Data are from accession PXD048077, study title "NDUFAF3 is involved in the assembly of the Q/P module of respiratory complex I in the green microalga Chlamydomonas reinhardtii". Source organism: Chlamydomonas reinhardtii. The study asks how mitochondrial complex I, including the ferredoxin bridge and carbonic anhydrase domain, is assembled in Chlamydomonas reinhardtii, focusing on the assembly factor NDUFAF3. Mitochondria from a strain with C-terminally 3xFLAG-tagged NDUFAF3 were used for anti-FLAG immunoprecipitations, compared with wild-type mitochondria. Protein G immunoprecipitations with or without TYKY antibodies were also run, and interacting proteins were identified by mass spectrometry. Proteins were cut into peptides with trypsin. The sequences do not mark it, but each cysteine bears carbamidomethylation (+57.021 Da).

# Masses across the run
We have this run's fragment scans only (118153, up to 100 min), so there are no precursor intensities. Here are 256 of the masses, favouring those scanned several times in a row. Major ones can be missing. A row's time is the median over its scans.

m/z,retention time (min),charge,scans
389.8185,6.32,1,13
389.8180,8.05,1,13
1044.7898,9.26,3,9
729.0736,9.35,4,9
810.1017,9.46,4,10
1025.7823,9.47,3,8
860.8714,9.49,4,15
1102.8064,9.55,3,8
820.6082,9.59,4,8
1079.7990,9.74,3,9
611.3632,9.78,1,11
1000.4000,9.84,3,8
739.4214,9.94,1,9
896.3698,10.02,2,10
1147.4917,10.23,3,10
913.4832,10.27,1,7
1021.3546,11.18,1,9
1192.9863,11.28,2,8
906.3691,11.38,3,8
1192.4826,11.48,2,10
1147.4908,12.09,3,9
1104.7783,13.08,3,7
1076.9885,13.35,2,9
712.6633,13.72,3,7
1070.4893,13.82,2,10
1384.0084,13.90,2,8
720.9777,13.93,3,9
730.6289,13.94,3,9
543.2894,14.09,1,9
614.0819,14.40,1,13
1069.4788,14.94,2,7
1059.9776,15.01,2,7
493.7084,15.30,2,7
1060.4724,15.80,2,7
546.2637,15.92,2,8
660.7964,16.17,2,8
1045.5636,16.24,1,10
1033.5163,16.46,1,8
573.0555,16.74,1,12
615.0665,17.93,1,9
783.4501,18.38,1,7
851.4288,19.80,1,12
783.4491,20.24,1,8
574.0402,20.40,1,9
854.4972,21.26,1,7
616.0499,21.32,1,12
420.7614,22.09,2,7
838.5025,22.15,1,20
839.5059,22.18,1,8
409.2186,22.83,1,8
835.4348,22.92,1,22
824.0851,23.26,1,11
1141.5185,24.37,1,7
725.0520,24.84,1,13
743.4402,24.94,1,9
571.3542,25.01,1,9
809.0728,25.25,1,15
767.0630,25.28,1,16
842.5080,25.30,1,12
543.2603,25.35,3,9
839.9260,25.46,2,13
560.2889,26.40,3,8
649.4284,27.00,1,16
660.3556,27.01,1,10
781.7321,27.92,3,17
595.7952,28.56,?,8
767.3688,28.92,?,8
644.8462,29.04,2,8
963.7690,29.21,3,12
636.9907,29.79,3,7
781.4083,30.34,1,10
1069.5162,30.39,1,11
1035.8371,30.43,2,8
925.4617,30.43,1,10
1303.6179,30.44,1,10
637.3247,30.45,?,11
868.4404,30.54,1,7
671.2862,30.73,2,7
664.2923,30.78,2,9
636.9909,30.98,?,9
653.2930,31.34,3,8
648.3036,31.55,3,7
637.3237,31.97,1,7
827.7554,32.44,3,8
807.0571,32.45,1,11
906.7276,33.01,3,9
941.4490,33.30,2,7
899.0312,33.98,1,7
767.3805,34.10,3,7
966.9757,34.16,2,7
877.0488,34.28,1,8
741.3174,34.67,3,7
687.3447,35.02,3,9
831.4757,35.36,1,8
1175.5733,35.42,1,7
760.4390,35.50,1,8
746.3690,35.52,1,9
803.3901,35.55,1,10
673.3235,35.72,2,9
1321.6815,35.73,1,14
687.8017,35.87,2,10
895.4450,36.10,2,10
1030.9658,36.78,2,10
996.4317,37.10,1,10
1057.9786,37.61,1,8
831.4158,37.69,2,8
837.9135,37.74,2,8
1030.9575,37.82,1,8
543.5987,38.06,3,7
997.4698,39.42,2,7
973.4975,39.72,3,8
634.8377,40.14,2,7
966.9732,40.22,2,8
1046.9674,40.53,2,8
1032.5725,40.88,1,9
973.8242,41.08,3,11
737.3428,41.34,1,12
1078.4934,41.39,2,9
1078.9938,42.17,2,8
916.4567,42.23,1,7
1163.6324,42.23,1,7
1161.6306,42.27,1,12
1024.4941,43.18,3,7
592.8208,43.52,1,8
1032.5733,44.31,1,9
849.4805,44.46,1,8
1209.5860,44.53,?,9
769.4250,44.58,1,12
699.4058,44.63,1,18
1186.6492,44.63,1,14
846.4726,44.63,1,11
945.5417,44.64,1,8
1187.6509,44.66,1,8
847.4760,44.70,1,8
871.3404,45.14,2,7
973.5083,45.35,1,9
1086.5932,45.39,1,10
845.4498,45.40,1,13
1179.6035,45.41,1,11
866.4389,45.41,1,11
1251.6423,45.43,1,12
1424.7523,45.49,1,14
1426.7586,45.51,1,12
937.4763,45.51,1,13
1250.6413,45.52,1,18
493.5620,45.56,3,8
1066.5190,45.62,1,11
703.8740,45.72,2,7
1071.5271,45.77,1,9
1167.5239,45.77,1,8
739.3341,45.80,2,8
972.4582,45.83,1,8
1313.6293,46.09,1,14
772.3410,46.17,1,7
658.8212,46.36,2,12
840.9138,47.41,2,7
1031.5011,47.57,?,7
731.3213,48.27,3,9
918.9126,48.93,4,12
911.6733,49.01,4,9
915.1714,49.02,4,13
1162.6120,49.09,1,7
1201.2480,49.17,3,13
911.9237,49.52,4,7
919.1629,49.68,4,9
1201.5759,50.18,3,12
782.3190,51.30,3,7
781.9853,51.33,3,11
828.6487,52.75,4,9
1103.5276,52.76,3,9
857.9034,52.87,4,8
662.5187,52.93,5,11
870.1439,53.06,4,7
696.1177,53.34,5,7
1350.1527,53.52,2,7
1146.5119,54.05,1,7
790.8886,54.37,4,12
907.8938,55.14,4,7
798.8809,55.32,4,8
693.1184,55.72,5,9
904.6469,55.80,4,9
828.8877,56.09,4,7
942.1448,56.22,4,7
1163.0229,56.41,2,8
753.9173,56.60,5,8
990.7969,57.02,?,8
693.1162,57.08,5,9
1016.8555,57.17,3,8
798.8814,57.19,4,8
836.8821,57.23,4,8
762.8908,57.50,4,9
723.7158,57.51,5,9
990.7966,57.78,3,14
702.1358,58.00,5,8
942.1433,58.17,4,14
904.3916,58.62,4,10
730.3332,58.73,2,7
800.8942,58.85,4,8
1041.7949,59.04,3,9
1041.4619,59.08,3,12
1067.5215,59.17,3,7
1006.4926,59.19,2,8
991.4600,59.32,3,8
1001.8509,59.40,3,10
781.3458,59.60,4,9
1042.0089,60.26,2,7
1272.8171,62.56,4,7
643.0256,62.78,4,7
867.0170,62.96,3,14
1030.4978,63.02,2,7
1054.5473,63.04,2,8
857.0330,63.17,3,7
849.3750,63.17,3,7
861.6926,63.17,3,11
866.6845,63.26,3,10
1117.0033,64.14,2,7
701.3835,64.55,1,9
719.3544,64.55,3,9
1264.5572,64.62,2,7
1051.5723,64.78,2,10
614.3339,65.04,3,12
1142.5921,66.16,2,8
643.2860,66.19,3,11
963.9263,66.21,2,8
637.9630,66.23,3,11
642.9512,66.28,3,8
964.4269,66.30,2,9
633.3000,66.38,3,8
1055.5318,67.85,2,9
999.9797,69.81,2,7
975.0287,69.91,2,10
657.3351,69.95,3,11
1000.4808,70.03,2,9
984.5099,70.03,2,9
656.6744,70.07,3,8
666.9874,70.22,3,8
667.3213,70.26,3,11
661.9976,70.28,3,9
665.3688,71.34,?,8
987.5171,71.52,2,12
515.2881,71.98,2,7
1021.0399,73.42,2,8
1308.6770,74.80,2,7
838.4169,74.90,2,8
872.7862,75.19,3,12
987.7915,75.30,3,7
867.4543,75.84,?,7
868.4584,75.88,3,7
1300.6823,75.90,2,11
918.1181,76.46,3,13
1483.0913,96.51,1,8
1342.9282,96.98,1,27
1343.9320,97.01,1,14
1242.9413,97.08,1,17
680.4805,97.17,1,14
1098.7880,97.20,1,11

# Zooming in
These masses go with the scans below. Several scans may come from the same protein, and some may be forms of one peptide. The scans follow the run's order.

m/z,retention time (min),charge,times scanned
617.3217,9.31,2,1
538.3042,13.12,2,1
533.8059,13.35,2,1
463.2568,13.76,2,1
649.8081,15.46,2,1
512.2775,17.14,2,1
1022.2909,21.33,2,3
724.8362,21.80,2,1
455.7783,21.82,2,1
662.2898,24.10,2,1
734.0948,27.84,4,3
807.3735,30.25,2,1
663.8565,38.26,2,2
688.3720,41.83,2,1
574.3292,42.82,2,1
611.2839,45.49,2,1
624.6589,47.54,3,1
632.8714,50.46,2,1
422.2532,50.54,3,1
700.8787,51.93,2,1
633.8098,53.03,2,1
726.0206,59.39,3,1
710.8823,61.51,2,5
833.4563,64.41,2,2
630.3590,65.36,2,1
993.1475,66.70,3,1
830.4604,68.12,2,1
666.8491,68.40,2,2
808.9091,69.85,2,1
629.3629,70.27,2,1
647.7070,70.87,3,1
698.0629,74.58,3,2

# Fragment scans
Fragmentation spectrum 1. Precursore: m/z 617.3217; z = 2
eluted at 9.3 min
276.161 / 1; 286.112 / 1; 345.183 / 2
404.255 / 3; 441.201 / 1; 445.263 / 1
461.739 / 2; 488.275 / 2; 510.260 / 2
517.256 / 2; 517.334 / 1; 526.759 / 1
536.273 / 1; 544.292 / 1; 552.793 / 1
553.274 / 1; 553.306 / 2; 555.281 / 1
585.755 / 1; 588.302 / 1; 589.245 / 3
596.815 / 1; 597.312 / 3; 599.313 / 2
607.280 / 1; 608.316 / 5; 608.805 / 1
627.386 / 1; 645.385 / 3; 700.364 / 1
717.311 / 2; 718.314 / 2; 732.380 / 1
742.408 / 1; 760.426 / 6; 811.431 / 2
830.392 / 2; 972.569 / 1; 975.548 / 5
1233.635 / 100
Peptide call: (+42.01)-SESKDQLKEK (99%)
Source protein: cytochrome-c oxidase (cox2, Q9AYR9)
Ions assigned: 404.255 -> y3 | 517.334 -> y4 | 645.385 -> y5 | 760.426 -> y6 | 975.548 -> y8 | 488.275 -> y8++ | 552.793 -> y9++ | 589.245 -> b5 | 717.311 -> b6 | 830.392 -> b7 | 627.386 -> y5-H2O | 742.408 -> y6-H2O | 544.292 -> y9-NH3++ | 608.316 -> precursor-H2O++ | 608.805 -> precursor-NH3++ | 1233.635 -> precursor

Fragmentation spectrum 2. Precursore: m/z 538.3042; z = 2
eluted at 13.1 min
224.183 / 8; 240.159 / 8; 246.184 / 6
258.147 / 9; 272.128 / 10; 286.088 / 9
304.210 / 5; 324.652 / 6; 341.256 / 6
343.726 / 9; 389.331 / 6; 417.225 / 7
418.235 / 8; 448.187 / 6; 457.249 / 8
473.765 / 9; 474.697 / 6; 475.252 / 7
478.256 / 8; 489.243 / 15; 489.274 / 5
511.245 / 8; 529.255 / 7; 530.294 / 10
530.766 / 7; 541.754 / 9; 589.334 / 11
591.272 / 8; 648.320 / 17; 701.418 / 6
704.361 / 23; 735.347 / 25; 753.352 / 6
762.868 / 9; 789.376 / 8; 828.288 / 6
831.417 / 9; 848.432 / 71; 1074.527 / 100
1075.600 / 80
Peptide call: VKLSTEGVDK (90%)
Source protein: Malate dehydrogenase, mitochondrial (Q42686)
Ions assigned: 418.235 -> y4 | 648.320 -> y6 | 735.347 -> y7 | 848.432 -> y8 | 341.256 -> b3 | 529.255 -> y5-H2O | 831.417 -> y8-NH3 | 1075.600 -> precursor

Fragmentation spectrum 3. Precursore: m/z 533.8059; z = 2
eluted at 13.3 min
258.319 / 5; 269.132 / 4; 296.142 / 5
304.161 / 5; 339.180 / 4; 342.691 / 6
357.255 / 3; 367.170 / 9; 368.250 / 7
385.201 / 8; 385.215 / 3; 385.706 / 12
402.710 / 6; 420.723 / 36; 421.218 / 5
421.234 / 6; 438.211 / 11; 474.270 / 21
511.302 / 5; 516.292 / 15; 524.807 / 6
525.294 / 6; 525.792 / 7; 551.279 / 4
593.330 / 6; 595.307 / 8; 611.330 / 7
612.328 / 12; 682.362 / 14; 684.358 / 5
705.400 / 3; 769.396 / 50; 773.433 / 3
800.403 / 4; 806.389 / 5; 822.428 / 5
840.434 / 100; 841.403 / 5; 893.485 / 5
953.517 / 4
Peptide call: LLASAHAVER (99%)
Source protein: Acyl-CoA dehydrogenase (CHLRE_16g675850v5, A0A2K3CVE5)
Ions assigned: 304.161 -> y2 | 474.270 -> y4 | 611.330 -> y5 | 682.362 -> y6 | 769.396 -> y7 | 385.201 -> y7++ | 840.434 -> y8 | 420.723 -> y8++ | 953.517 -> y9 | 385.215 -> y3-H2O | 822.428 -> y8-H2O | 524.807 -> precursor-H2O++ | 525.294 -> precursor-NH3++ | 367.170 -> internal-ASAH | 525.792 -> precursor-NH3++ iso1

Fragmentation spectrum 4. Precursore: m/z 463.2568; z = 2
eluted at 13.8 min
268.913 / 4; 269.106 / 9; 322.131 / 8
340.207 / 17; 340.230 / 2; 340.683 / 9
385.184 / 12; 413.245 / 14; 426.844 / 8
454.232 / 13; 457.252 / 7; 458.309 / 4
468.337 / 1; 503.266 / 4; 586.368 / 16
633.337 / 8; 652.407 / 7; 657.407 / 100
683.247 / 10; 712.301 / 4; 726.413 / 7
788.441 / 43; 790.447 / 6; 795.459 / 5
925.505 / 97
Peptide call: HMAQVLAR (99%)
Source protein: Acyl-CoA dehydrogenase (CHLRE_16g675850v5, A0A2K3CVE5)
Ions assigned: 458.309 -> y4 | 586.368 -> y5 | 657.407 -> y6 | 788.441 -> y7 | 269.106 -> b2 | 340.683 -> b6++ | 322.131 -> b3-H2O | 925.505 -> precursor

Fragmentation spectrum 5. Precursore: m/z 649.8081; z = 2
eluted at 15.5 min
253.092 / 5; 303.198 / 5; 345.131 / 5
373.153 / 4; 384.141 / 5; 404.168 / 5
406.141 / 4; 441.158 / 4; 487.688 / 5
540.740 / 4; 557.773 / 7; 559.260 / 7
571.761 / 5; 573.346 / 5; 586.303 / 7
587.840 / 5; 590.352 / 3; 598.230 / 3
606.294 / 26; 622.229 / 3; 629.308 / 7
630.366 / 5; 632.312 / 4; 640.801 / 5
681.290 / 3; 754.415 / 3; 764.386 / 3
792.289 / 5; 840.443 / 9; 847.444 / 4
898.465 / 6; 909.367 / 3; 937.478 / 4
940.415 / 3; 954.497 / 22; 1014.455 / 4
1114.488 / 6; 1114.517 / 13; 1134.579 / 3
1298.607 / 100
Peptide call: SPCGGSYTVSGVK (99%)
Source protein: Acyl-CoA dehydrogenase (CHLRE_16g675850v5, A0A2K3CVE5)
Ions assigned: 303.198 -> y3 | 590.352 -> y6 | 840.443 -> y8 | 954.497 -> y10 | 1114.517 -> y11 | 557.773 -> y11++ | 606.294 -> y12++ | 909.367 -> b9 | 937.478 -> y10-NH3 | 384.141 -> b4-H2O | 441.158 -> b5-H2O | 792.289 -> b8-H2O | 640.801 -> precursor-H2O++ | 1298.607 -> precursor | 622.229 -> internal-PCGGSY

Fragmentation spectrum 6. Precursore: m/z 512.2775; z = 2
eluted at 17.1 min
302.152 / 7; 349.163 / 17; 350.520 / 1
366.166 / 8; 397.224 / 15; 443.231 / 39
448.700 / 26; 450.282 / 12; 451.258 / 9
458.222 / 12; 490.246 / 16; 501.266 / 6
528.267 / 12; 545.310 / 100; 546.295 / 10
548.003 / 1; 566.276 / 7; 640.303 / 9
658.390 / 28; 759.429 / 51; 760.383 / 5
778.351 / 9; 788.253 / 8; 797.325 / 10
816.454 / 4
Peptide call: YTTIPTTAR (90%)
Source protein: Mitochondrial carrier protein (CHLRE_06g295400v5, A0A2K3DQJ3)
Ions assigned: 545.310 -> y5 | 658.390 -> y6 | 759.429 -> y7 | 366.166 -> b3 | 760.383 -> b7-H2O

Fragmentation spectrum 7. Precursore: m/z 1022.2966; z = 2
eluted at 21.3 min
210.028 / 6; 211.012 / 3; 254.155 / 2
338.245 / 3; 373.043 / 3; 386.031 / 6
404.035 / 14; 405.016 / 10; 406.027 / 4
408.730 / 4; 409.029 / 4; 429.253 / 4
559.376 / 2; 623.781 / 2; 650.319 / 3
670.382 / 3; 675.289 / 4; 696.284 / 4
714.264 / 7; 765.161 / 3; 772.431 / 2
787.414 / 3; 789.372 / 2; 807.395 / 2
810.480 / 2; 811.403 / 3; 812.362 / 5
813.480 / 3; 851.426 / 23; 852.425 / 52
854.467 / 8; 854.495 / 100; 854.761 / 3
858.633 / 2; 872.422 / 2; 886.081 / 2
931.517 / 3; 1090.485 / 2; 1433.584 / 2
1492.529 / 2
Peptide call: no confident match

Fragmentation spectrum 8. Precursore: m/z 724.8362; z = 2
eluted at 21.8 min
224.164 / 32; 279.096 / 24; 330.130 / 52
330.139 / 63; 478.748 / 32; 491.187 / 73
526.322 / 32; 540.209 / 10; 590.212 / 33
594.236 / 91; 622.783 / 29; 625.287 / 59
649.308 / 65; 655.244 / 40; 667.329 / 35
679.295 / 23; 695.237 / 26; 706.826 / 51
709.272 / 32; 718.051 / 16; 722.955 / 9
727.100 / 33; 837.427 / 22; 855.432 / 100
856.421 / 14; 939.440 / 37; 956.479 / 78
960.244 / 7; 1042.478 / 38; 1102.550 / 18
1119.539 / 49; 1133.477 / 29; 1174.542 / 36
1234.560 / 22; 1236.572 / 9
Peptide call: DVDYTEAEHTIR (90%)
Source protein: Dynein, 70 kDa intermediate chain, flagellar outer arm (ODA6, P27766)
Ions assigned: 855.432 -> y7 | 956.479 -> y8 | 478.748 -> y8++ | 1119.539 -> y9 | 1234.560 -> y10 | 667.329 -> y11++ | 330.130 -> b3 | 594.236 -> b5 | 837.427 -> y7-H2O | 939.440 -> y8-NH3

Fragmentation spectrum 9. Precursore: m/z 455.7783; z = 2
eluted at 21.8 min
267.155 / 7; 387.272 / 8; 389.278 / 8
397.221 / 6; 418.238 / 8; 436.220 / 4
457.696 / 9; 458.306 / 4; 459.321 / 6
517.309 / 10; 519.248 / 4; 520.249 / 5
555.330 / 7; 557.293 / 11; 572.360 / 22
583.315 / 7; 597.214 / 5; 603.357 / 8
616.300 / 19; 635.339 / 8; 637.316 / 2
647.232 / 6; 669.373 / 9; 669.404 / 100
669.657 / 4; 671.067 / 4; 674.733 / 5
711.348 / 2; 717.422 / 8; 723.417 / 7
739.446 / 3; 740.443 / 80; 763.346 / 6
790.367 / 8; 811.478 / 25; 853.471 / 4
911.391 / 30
Peptide call: VAAPNAVLR (99%)
Source protein: Acyl-CoA dehydrogenase (CHLRE_16g675850v5, A0A2K3CVE5)
Ions assigned: 387.272 -> y3 | 458.306 -> y4 | 669.404 -> y6 | 740.443 -> y7 | 811.478 -> y8 | 555.330 -> y5-NH3 | 723.417 -> y7-NH3 | 436.220 -> b5-NH3

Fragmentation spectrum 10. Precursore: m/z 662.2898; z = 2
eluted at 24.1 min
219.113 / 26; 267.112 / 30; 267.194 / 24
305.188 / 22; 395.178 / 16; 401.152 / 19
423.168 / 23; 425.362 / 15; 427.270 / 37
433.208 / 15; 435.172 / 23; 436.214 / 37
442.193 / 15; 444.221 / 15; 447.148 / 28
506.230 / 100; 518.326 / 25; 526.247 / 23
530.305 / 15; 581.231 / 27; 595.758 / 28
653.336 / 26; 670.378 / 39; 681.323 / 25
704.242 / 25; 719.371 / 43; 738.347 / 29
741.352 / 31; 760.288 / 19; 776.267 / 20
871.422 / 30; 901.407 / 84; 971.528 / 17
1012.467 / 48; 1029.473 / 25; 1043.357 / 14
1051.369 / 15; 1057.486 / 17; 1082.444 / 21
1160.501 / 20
Peptide call: YMQYGDNFGTK (99%)
Source protein: NADH dehydrogenase [ubiquinone] iron-sulfur protein 4, mitochondrial (Q6UP29)
Ions assigned: 305.188 -> y3 | 681.323 -> y6 | 738.347 -> y7 | 901.407 -> y8 | 1029.473 -> y9 | 1160.501 -> y10 | 423.168 -> b3 | 442.193 -> y8-H2O++ | 506.230 -> y9-H2O++ | 267.112 -> a2 | 395.178 -> a3

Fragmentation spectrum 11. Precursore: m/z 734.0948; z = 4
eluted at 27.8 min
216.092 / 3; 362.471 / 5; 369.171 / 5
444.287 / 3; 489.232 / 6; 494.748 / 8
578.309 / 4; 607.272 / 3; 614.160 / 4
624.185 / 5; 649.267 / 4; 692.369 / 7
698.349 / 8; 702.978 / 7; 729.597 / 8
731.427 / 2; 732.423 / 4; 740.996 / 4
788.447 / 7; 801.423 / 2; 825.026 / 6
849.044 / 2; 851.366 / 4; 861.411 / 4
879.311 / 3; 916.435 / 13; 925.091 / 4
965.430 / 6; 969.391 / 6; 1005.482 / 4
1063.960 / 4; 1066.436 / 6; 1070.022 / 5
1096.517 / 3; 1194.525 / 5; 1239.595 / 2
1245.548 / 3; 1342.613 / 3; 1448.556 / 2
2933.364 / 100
Peptide call: no reliable match

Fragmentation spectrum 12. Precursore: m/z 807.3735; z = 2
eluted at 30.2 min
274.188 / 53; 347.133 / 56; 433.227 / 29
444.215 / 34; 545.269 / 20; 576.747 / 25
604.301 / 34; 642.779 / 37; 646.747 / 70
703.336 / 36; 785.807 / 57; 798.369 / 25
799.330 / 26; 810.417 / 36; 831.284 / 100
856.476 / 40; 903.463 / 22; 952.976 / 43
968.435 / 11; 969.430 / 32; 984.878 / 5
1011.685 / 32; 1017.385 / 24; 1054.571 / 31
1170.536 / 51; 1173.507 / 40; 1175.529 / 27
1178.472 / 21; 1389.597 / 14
Peptide call: VVMNTTGCFSDQVR (99%)
Source protein: glycerol-3-phosphate dehydrogenase (CHLRE_13g577450v5, A0A2K3D061)
Ions assigned: 274.188 -> y2 | 604.301 -> y5 | 968.435 -> y8 | 1170.536 -> y10 | 642.779 -> y11++ | 545.269 -> b5 | 703.336 -> b7 | 576.747 -> y10-H2O++ | 798.369 -> precursor-H2O++

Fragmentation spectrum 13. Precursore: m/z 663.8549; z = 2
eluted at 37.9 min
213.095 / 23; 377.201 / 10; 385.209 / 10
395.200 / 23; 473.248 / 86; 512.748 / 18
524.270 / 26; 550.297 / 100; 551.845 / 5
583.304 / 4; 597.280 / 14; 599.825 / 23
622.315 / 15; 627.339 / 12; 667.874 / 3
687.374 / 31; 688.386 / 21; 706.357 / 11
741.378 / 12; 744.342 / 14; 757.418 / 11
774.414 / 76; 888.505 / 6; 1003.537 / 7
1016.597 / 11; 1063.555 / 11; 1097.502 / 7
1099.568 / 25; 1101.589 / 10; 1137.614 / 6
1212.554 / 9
Peptide call: AGVPDLSTLPSNR (99%)
Source protein: NADH dehydrogenase [ubiquinone] iron-sulfur protein 4, mitochondrial (Q6UP29)
Ions assigned: 473.248 -> y4 | 687.374 -> y6 | 774.414 -> y7 | 1099.568 -> y10 | 550.297 -> y10++ | 599.825 -> y11++ | 741.378 -> b8 | 622.315 -> b7-H2O | 627.339 -> internal-PDLSTL

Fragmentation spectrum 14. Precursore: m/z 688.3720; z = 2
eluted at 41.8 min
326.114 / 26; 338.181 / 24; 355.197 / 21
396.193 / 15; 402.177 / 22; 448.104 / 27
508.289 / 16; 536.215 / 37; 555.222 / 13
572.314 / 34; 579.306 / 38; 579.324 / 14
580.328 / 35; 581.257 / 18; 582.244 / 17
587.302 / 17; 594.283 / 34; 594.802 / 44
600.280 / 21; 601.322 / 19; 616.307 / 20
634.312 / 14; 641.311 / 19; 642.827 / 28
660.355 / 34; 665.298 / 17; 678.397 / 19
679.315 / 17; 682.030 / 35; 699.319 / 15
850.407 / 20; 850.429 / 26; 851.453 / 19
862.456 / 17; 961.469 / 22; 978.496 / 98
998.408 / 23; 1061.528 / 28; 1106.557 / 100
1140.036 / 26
Peptide call: GVLQQDGVAGLYR (99%)
Source protein: Mitochondrial carrier protein (CHLRE_16g695950v5, A0A2K3CSA9)
Ions assigned: 338.181 -> y2 | 508.289 -> y4 | 579.324 -> y5 | 678.397 -> y6 | 850.429 -> y8 | 978.496 -> y9 | 1106.557 -> y10 | 961.469 -> y9-NH3 | 601.322 -> y11-H2O++

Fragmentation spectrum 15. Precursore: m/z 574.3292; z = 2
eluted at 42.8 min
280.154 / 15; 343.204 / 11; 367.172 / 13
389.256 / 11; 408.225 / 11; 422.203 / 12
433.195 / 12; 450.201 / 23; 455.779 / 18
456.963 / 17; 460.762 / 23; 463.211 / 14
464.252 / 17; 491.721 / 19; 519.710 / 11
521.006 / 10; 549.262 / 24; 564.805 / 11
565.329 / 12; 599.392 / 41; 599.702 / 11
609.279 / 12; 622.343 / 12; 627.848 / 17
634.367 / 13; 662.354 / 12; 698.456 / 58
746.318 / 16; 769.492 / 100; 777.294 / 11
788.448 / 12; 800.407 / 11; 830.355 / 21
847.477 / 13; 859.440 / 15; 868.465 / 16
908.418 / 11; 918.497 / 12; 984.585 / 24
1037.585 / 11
Peptide call: YGSAAVIPTLR (99%)
Source protein: Mitochondrial carrier protein (CHLRE_16g695950v5, A0A2K3CSA9)
Ions assigned: 389.256 -> y3 | 599.392 -> y5 | 698.456 -> y6 | 769.492 -> y7 | 984.585 -> y10 | 450.201 -> b5 | 549.262 -> b6 | 662.354 -> b7 | 455.779 -> y9-NH3++ | 422.203 -> a5 | 565.329 -> precursor-H2O++

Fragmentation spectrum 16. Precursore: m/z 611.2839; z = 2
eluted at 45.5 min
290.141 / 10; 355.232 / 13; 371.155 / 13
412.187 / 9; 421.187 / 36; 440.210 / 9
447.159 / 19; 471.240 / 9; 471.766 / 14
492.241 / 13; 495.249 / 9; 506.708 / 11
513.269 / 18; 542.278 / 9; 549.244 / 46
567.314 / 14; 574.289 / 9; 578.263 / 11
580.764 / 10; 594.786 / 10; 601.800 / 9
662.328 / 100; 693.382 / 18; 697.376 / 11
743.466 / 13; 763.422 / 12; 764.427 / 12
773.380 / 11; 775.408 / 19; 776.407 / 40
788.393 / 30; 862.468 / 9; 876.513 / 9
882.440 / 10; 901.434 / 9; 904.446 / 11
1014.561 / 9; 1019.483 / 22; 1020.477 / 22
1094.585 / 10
Peptide call: AMDELLQMDR (99%)
Source protein: Uncharacterized protein (CHLRE_03g145787v5, A8J2Z3)
Ions assigned: 290.141 -> y2 | 421.187 -> y3 | 549.244 -> y4 | 662.328 -> y5 | 775.408 -> y6 | 904.446 -> y7 | 1019.483 -> y8 | 447.159 -> b4 | 355.232 -> internal-LLQ

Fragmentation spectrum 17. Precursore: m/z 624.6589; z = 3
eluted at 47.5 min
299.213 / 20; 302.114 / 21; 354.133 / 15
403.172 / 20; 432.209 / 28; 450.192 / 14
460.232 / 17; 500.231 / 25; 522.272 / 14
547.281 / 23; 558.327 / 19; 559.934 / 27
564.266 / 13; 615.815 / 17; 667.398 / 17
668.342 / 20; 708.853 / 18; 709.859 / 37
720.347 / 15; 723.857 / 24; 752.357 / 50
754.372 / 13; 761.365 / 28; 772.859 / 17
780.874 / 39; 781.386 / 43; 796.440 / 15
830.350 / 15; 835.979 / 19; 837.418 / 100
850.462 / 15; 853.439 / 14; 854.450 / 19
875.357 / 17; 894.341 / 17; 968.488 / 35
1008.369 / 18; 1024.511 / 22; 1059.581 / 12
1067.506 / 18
Peptide call: VVIDEATAAHLAQAYGSR (60%); alternatively other (40%)
Source protein: glycerol-3-phosphate dehydrogenase (CHLRE_13g577450v5, A0A2K3D061), if the peptide is right
Ions assigned: 752.357 -> y7 | 780.874 -> y15++ | 837.418 -> y16++

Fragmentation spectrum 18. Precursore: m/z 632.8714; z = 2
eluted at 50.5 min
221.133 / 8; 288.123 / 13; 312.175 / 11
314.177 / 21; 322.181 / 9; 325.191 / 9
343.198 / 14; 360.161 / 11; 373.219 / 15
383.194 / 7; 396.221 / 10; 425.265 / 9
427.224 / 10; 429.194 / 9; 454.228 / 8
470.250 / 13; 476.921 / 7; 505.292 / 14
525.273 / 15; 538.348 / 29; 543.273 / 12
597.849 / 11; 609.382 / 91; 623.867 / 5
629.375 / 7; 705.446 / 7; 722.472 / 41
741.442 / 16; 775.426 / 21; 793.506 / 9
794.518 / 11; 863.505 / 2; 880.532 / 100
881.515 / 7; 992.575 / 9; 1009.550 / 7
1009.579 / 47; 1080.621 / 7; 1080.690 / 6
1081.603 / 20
Peptide call: ALAESALAIIHR (99%)
Source protein: Acyl-CoA dehydrogenase (CHLRE_16g675850v5, A0A2K3CVE5)
Ions assigned: 312.175 -> y2 | 425.265 -> y3 | 538.348 -> y4 | 609.382 -> y5 | 722.472 -> y6 | 793.506 -> y7 | 880.532 -> y8 | 1009.579 -> y9 | 505.292 -> y9++ | 1080.621 -> y10 | 543.273 -> b6 | 705.446 -> y6-NH3 | 863.505 -> y8-NH3 | 454.228 -> b5-H2O | 525.273 -> b6-H2O | 623.867 -> precursor-H2O++ | 343.198 -> internal-SALA

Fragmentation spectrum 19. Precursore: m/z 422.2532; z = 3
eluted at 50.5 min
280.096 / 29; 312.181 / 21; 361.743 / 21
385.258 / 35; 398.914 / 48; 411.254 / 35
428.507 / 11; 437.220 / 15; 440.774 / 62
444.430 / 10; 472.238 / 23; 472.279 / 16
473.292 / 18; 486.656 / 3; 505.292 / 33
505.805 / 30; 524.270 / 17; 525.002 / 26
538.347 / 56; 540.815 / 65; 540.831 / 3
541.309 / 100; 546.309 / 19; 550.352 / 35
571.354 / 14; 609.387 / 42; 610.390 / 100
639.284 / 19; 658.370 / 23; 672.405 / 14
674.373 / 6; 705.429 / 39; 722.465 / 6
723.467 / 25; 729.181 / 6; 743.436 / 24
The same neutral mass as scan 18, at another charge and at about the same time. Recurring here: that scan's y2, y4, y5, y6 and y9++.
Peptide call: ALAESALAIIHR (99%)
Source protein: Acyl-CoA dehydrogenase (CHLRE_16g675850v5, A0A2K3CVE5)
Ions assigned: 312.181 -> y2 | 538.347 -> y4 | 609.387 -> y5 | 722.465 -> y6 | 361.743 -> y6++ | 440.774 -> y8++ | 505.292 -> y9++ | 540.815 -> y10++ | 472.238 -> b5 | 705.429 -> y6-NH3

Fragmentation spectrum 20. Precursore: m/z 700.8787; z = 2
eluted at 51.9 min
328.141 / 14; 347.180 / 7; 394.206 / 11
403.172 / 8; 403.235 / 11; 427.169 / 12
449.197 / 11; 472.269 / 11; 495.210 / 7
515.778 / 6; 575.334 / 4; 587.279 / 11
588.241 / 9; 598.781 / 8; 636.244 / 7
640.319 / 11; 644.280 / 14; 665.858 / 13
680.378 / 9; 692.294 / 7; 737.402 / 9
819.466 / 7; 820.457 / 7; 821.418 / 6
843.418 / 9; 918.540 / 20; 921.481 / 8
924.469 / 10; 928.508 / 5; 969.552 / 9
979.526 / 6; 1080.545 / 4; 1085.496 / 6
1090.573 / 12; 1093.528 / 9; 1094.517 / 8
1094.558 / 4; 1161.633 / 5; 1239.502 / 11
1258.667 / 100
Peptide call: AAPAN(+0.98)GVMLLTVDK (85%); alternatively other (15%)
Source protein: Mitochondrial carrier protein (CHLRE_06g295400v5, A0A2K3DQJ3)
Ions assigned: 575.334 -> y5 | 819.466 -> y7 | 918.540 -> y8 | 1090.573 -> y10 | 1161.633 -> y11 | 1258.667 -> y12 | 921.481 -> b10-H2O

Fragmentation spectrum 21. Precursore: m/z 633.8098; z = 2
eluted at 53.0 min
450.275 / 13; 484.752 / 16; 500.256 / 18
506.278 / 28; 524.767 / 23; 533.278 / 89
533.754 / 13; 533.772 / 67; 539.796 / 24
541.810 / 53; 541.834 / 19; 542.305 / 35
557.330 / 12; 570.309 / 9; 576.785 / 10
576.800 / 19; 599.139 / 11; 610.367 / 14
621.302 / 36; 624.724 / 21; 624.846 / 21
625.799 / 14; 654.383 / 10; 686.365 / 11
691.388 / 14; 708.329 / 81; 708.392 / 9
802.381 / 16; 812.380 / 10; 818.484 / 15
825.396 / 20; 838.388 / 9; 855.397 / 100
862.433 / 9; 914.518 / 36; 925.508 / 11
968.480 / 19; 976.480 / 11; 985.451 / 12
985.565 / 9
Peptide call: NSPLFSDSPFR (99%)
Source protein: Uncharacterized protein (CHLRE_03g145787v5, A8J2Z3)
Ions assigned: 506.278 -> y4 | 621.302 -> y5 | 708.329 -> y6 | 855.397 -> y7 | 968.480 -> y8 | 484.752 -> y8++ | 533.278 -> y9++ | 576.785 -> y10++ | 838.388 -> y7-NH3 | 524.767 -> y9-NH3++

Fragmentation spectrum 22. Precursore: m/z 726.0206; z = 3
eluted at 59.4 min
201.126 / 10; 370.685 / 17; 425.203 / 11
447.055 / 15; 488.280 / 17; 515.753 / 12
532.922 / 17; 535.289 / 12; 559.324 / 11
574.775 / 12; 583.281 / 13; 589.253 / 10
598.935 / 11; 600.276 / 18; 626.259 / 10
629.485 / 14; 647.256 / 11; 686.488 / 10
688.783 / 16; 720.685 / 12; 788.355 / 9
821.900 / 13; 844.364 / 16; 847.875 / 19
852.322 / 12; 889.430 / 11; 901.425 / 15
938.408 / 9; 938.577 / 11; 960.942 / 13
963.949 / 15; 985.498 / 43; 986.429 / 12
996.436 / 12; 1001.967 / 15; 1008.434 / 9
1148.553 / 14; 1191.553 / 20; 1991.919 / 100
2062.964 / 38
Peptide call: LAAFMEEHVYPAEEALEAR (99%)
Source protein: Acyl-CoA dehydrogenase (CHLRE_16g675850v5, A0A2K3CVE5)
Ions assigned: 488.280 -> y4 | 559.324 -> y5 | 985.498 -> y9 | 1148.553 -> y10 | 574.775 -> y10++ | 821.900 -> y14++ | 960.942 -> y16++ | 1991.919 -> y17 | 2062.964 -> y18 | 1191.553 -> b10 | 901.425 -> b16++

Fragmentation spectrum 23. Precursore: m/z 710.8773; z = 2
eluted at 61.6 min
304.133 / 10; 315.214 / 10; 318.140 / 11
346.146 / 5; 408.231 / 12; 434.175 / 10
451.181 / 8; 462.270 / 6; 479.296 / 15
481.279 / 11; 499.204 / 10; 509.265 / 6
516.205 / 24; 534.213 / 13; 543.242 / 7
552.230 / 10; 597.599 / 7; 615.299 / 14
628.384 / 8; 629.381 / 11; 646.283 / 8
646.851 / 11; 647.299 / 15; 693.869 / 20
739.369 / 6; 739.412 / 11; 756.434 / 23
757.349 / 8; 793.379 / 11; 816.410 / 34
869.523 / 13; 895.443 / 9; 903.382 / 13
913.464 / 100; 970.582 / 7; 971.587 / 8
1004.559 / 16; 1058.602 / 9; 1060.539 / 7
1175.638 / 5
Peptide call: (+42.01)-SSFSTLQSLGPVR (90%)
Source protein: Acyl-CoA dehydrogenase (CHLRE_16g675850v5, A0A2K3CVE5)
Ions assigned: 628.384 -> y6 | 756.434 -> y7 | 869.523 -> y8 | 970.582 -> y9 | 451.181 -> b4 | 552.230 -> b5 | 793.379 -> b7 | 739.412 -> y7-NH3 | 346.146 -> b3-H2O | 534.213 -> b5-H2O | 647.299 -> b6-H2O

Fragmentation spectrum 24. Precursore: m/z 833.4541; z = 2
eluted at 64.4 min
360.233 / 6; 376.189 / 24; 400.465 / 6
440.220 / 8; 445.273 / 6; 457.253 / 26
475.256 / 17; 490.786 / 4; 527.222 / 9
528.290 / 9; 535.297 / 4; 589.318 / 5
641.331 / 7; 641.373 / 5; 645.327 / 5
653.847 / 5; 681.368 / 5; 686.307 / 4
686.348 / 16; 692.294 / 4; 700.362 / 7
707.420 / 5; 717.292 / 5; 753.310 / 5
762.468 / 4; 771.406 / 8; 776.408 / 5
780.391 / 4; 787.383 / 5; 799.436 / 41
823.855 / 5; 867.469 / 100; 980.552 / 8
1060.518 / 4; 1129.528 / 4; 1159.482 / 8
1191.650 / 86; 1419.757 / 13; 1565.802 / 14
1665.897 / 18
Peptide call: VFLDPNLPELAPGQR (99%)
Source protein: Acyl-CoA dehydrogenase (CHLRE_16g675850v5, A0A2K3CVE5)
Ions assigned: 457.253 -> y4 | 528.290 -> y5 | 641.373 -> y6 | 867.469 -> y8 | 980.552 -> y9 | 490.786 -> y9++ | 1191.650 -> y11 | 653.847 -> y12++ | 1419.757 -> y13 | 360.233 -> b3 | 475.256 -> b4 | 686.348 -> b6 | 799.436 -> b7 | 645.327 -> y12-NH3++ | 1665.897 -> precursor | 376.189 -> internal-FLD

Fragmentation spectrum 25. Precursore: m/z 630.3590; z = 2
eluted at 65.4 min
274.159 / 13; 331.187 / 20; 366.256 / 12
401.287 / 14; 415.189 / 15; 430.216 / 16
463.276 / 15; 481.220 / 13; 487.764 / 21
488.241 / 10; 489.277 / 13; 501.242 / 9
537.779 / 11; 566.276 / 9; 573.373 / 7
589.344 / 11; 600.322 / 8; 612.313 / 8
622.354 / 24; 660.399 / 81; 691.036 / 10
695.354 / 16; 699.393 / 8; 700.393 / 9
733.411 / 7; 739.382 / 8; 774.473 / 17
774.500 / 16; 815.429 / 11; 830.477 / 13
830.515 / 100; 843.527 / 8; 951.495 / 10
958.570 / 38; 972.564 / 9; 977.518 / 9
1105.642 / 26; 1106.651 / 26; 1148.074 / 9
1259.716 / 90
Peptide call: GPFQGLSATLLR (99%)
Source protein: Mitochondrial carrier protein (CHLRE_06g295400v5, A0A2K3DQJ3)
Ions assigned: 401.287 -> y3 | 573.373 -> y5 | 660.399 -> y6 | 830.515 -> y8 | 958.570 -> y9 | 1105.642 -> y10 | 430.216 -> b4 | 600.322 -> b6 | 274.159 -> a3 | 1259.716 -> precursor | 1106.651 -> y10 iso1

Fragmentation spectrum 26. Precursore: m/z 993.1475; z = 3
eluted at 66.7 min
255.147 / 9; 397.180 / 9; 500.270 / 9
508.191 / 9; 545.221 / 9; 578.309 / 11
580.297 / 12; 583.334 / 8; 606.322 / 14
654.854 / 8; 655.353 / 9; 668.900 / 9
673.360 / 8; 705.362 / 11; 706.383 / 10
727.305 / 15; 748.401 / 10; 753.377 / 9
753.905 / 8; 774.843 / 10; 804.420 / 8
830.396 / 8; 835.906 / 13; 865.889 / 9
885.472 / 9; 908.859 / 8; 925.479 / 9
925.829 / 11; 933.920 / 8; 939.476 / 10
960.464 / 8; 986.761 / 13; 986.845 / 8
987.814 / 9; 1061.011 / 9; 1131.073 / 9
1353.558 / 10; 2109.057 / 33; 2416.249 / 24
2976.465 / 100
Peptide call: MN(+0.98)SQVSSLSLYDIAGTPGVAADVSHINTK selected as M+1 (30%); alternatively MN(+0.98)SQ(+0.98)VSSLSLYDIAGTPGVAADVSHINTK (15%); alternatively other (55%)
The extra dalton could be deamidation or an isotope peak.
Source protein: Malate dehydrogenase, mitochondrial (Q42686), if the peptide is right
Ions assigned, taking the likeliest candidate: 606.322 -> y12++ | 654.854 -> y13++ | 705.362 -> y14++ | 2416.249 -> y24 | 2976.465 -> precursor | 655.353 -> y13++ iso1

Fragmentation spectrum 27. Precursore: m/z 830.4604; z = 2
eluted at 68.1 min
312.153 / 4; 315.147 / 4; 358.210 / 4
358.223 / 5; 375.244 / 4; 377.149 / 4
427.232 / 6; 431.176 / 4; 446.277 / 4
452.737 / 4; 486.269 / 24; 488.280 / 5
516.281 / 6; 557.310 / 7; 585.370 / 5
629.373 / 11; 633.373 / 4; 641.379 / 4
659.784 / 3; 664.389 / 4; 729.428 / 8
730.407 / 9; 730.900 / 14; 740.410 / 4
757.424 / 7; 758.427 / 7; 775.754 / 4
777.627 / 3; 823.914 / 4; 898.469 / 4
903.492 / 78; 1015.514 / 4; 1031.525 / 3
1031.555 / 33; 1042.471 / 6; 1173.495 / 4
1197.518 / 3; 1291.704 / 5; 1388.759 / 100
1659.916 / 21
Peptide call: SLAPFLQPSSLGSLSR (90%)
Source protein: Uncharacterized protein (CHLRE_03g145787v5, A8J2Z3)
Ions assigned: 903.492 -> y9 | 1031.555 -> y10 | 1291.704 -> y12 | 1388.759 -> y13 | 730.407 -> y14++ | 516.281 -> b5 | 629.373 -> b6 | 757.424 -> b7 | 358.210 -> y3-NH3 | 740.410 -> b7-NH3 | 729.428 -> a7 | 1659.916 -> precursor | 486.269 -> internal-PFLQ

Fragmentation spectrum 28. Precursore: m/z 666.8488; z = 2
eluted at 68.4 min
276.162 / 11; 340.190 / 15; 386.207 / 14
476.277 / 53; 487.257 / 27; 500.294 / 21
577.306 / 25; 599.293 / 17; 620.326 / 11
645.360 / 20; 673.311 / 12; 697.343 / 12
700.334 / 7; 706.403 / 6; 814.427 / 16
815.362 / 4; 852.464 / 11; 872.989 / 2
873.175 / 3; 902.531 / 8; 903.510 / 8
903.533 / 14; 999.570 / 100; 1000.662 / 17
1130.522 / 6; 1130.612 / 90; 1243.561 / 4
Peptide call: AMMPELLASIEK (90%)
Source protein: Malate dehydrogenase, mitochondrial (Q42686)
Ions assigned: 276.162 -> y2 | 476.277 -> y4 | 902.531 -> y8 | 999.570 -> y9 | 500.294 -> y9++ | 1130.612 -> y10 | 673.311 -> b6 | 340.190 -> internal-PEL

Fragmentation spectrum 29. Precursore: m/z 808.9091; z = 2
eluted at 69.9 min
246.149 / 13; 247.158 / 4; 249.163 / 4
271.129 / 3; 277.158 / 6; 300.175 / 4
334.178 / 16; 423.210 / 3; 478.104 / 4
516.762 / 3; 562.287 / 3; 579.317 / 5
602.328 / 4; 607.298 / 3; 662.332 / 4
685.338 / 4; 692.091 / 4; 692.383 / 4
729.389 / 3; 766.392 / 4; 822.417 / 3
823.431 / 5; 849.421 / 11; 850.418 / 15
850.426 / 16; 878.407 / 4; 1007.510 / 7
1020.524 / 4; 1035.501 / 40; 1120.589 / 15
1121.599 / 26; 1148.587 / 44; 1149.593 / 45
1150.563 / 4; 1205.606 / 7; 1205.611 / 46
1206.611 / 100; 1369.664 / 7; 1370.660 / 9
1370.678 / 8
Peptide call: no reliable match

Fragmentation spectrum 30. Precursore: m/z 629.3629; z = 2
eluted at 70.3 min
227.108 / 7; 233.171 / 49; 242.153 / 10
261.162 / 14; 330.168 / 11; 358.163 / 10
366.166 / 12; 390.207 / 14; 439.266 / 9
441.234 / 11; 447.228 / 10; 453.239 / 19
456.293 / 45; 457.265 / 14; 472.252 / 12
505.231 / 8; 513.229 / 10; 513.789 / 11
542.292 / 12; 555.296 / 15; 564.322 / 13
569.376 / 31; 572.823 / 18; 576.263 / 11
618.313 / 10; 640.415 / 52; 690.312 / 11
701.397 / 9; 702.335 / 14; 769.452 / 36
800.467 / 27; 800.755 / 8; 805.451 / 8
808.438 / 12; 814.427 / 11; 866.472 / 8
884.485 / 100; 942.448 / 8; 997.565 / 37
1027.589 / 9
Peptide call: LFLDEALPALR (99%)
Source protein: Large ribosomal subunit protein mL43 (CHLREDRAFT_182279, A0ABF7PHG7)
Ions assigned: 456.293 -> y4 | 569.376 -> y5 | 640.415 -> y6 | 769.452 -> y7 | 884.485 -> y8 | 997.565 -> y9 | 572.823 -> y10++ | 261.162 -> b2 | 618.313 -> b5 | 439.266 -> y4-NH3 | 866.472 -> y8-H2O | 358.163 -> internal-LDE | 505.231 -> internal-FLDE

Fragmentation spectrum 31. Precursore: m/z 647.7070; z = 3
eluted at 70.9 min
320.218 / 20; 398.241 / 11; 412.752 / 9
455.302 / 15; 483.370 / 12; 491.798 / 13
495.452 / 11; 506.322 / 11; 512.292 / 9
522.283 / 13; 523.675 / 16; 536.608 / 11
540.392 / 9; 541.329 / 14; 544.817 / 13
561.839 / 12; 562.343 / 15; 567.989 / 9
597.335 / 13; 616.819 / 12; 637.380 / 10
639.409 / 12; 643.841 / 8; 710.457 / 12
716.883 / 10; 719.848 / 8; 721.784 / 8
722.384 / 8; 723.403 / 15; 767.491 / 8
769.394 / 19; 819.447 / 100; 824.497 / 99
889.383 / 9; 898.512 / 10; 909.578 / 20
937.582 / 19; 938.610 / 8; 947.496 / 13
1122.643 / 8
Peptide call: KVAVLGAAGGIGQPLSMLMK (90%)
Source protein: Malate dehydrogenase, mitochondrial (Q42686)
Ions assigned: 522.283 -> y4 | 722.384 -> y6 | 819.447 -> y7 | 947.496 -> y8 | 639.409 -> b7 | 320.218 -> b7++ | 710.457 -> b8 | 767.491 -> b9 | 824.497 -> b10 | 412.752 -> b10++ | 937.582 -> b11 | 1122.643 -> b13 | 561.839 -> b13++ | 898.512 -> y19-NH3++ | 562.343 -> b13++ iso1

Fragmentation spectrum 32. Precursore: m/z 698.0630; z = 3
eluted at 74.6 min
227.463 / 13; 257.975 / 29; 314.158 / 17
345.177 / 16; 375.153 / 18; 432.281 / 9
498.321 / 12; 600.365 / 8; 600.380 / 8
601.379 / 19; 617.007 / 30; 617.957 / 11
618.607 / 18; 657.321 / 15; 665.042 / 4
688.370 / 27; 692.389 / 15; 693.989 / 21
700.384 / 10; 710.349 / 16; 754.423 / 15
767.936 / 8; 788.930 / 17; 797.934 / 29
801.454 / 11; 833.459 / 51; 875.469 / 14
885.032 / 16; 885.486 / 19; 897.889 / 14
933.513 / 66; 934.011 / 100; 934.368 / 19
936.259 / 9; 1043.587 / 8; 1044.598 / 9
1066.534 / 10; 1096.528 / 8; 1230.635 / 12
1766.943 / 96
Peptide call: not identified

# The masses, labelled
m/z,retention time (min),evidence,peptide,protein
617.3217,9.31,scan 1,(+42.01)-SESKDQLKEK,cox2
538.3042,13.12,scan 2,VKLSTEGVDK,"Malate dehydrogenase, mitochondrial (Q42686)"
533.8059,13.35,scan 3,LLASAHAVER,Acyl-CoA dehydrogenase (A0A2K3CVE5)
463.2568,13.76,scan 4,HMAQVLAR,Acyl-CoA dehydrogenase (A0A2K3CVE5)
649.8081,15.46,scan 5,SPCGGSYTVSGVK,Acyl-CoA dehydrogenase (A0A2K3CVE5)
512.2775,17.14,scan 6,YTTIPTTAR,Mitochondrial carrier protein (A0A2K3DQJ3)
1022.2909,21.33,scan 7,unknown,-
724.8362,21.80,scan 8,DVDYTEAEHTIR,ODA6
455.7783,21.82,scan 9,VAAPNAVLR,Acyl-CoA dehydrogenase (A0A2K3CVE5)
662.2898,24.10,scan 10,YMQYGDNFGTK,"NADH dehydrogenase [ubiquinone] iron-sulfur protein 4, mitochondrial (Q6UP29)"
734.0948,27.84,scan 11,unknown,-
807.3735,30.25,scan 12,VVMNTTGCFSDQVR,glycerol-3-phosphate dehydrogenase (A0A2K3D061)
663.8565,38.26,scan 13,AGVPDLSTLPSNR,"NADH dehydrogenase [ubiquinone] iron-sulfur protein 4, mitochondrial (Q6UP29)"
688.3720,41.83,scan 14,GVLQQDGVAGLYR,Mitochondrial carrier protein (A0A2K3CSA9)
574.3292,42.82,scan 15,YGSAAVIPTLR,Mitochondrial carrier protein (A0A2K3CSA9)
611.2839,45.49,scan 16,AMDELLQMDR,Uncharacterized protein (A8J2Z3)
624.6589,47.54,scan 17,VVIDEATAAHLAQAYGSR (uncertain),"glycerol-3-phosphate dehydrogenase (A0A2K3D061), if the peptide is right"
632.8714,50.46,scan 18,ALAESALAIIHR,Acyl-CoA dehydrogenase (A0A2K3CVE5)
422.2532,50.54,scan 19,ALAESALAIIHR,Acyl-CoA dehydrogenase (A0A2K3CVE5)
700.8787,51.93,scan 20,AAPAN(+0.98)GVMLLTVDK,Mitochondrial carrier protein (A0A2K3DQJ3)
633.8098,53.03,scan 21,NSPLFSDSPFR,Uncharacterized protein (A8J2Z3)
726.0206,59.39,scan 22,LAAFMEEHVYPAEEALEAR,Acyl-CoA dehydrogenase (A0A2K3CVE5)
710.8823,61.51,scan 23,(+42.01)-SSFSTLQSLGPVR,Acyl-CoA dehydrogenase (A0A2K3CVE5)
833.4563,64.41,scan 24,VFLDPNLPELAPGQR,Acyl-CoA dehydrogenase (A0A2K3CVE5)
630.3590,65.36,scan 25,GPFQGLSATLLR,Mitochondrial carrier protein (A0A2K3DQJ3)
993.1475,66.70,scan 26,MN(+0.98)SQVSSLSLYDIAGTPGVAADVSHINTK selected as M+1 (only a guess),"Malate dehydrogenase, mitochondrial (Q42686), if the peptide is right"
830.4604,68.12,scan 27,SLAPFLQPSSLGSLSR,Uncharacterized protein (A8J2Z3)
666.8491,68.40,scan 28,AMMPELLASIEK,"Malate dehydrogenase, mitochondrial (Q42686)"
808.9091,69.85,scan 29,unknown,-
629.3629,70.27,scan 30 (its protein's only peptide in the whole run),LFLDEALPALR,Large ribosomal subunit protein mL43 (A0ABF7PHG7) (rests on one peptide)
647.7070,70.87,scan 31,KVAVLGAAGGIGQPLSMLMK,"Malate dehydrogenase, mitochondrial (Q42686)"
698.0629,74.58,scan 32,unknown,-

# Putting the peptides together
- Scans 2, 28 and 31: 3 peptides of Malate dehydrogenase, mitochondrial (Q42686). These scans cover residues 64-83, 328-337 and 354-365 of its 373 residues. Scan 26 may belong here too.
- Scans 3, 4, 5, 9, 18, 19, 22, 23 and 24: 8 peptides of Acyl-CoA dehydrogenase (CHLRE_16g675850v5, A0A2K3CVE5). These scans cover residues 2-14, 78-87, 129-143, 149-156, 379-390, 502-520, 703-715 and 889-897 of its 979 residues.
- Scans 6, 20 and 25: 3 peptides of Mitochondrial carrier protein (CHLRE_06g295400v5, A0A2K3DQJ3). These scans cover residues 183-194, 266-274 and 296-309 of its 318 residues.
- Scans 10 and 13: 2 peptides of NADH dehydrogenase [ubiquinone] iron-sulfur protein 4, mitochondrial (Q6UP29). These scans cover residues 159-169 and 171-183 of its 187 residues.
- Scans 14 and 15: 2 peptides of Mitochondrial carrier protein (CHLRE_16g695950v5, A0A2K3CSA9). These scans cover residues 147-159 and 327-337 of its 385 residues.
- Scans 16, 21 and 27: 3 peptides of Uncharacterized protein (CHLRE_03g145787v5, A8J2Z3). These scans cover residues 60-85 and 103-113 of its 291 residues.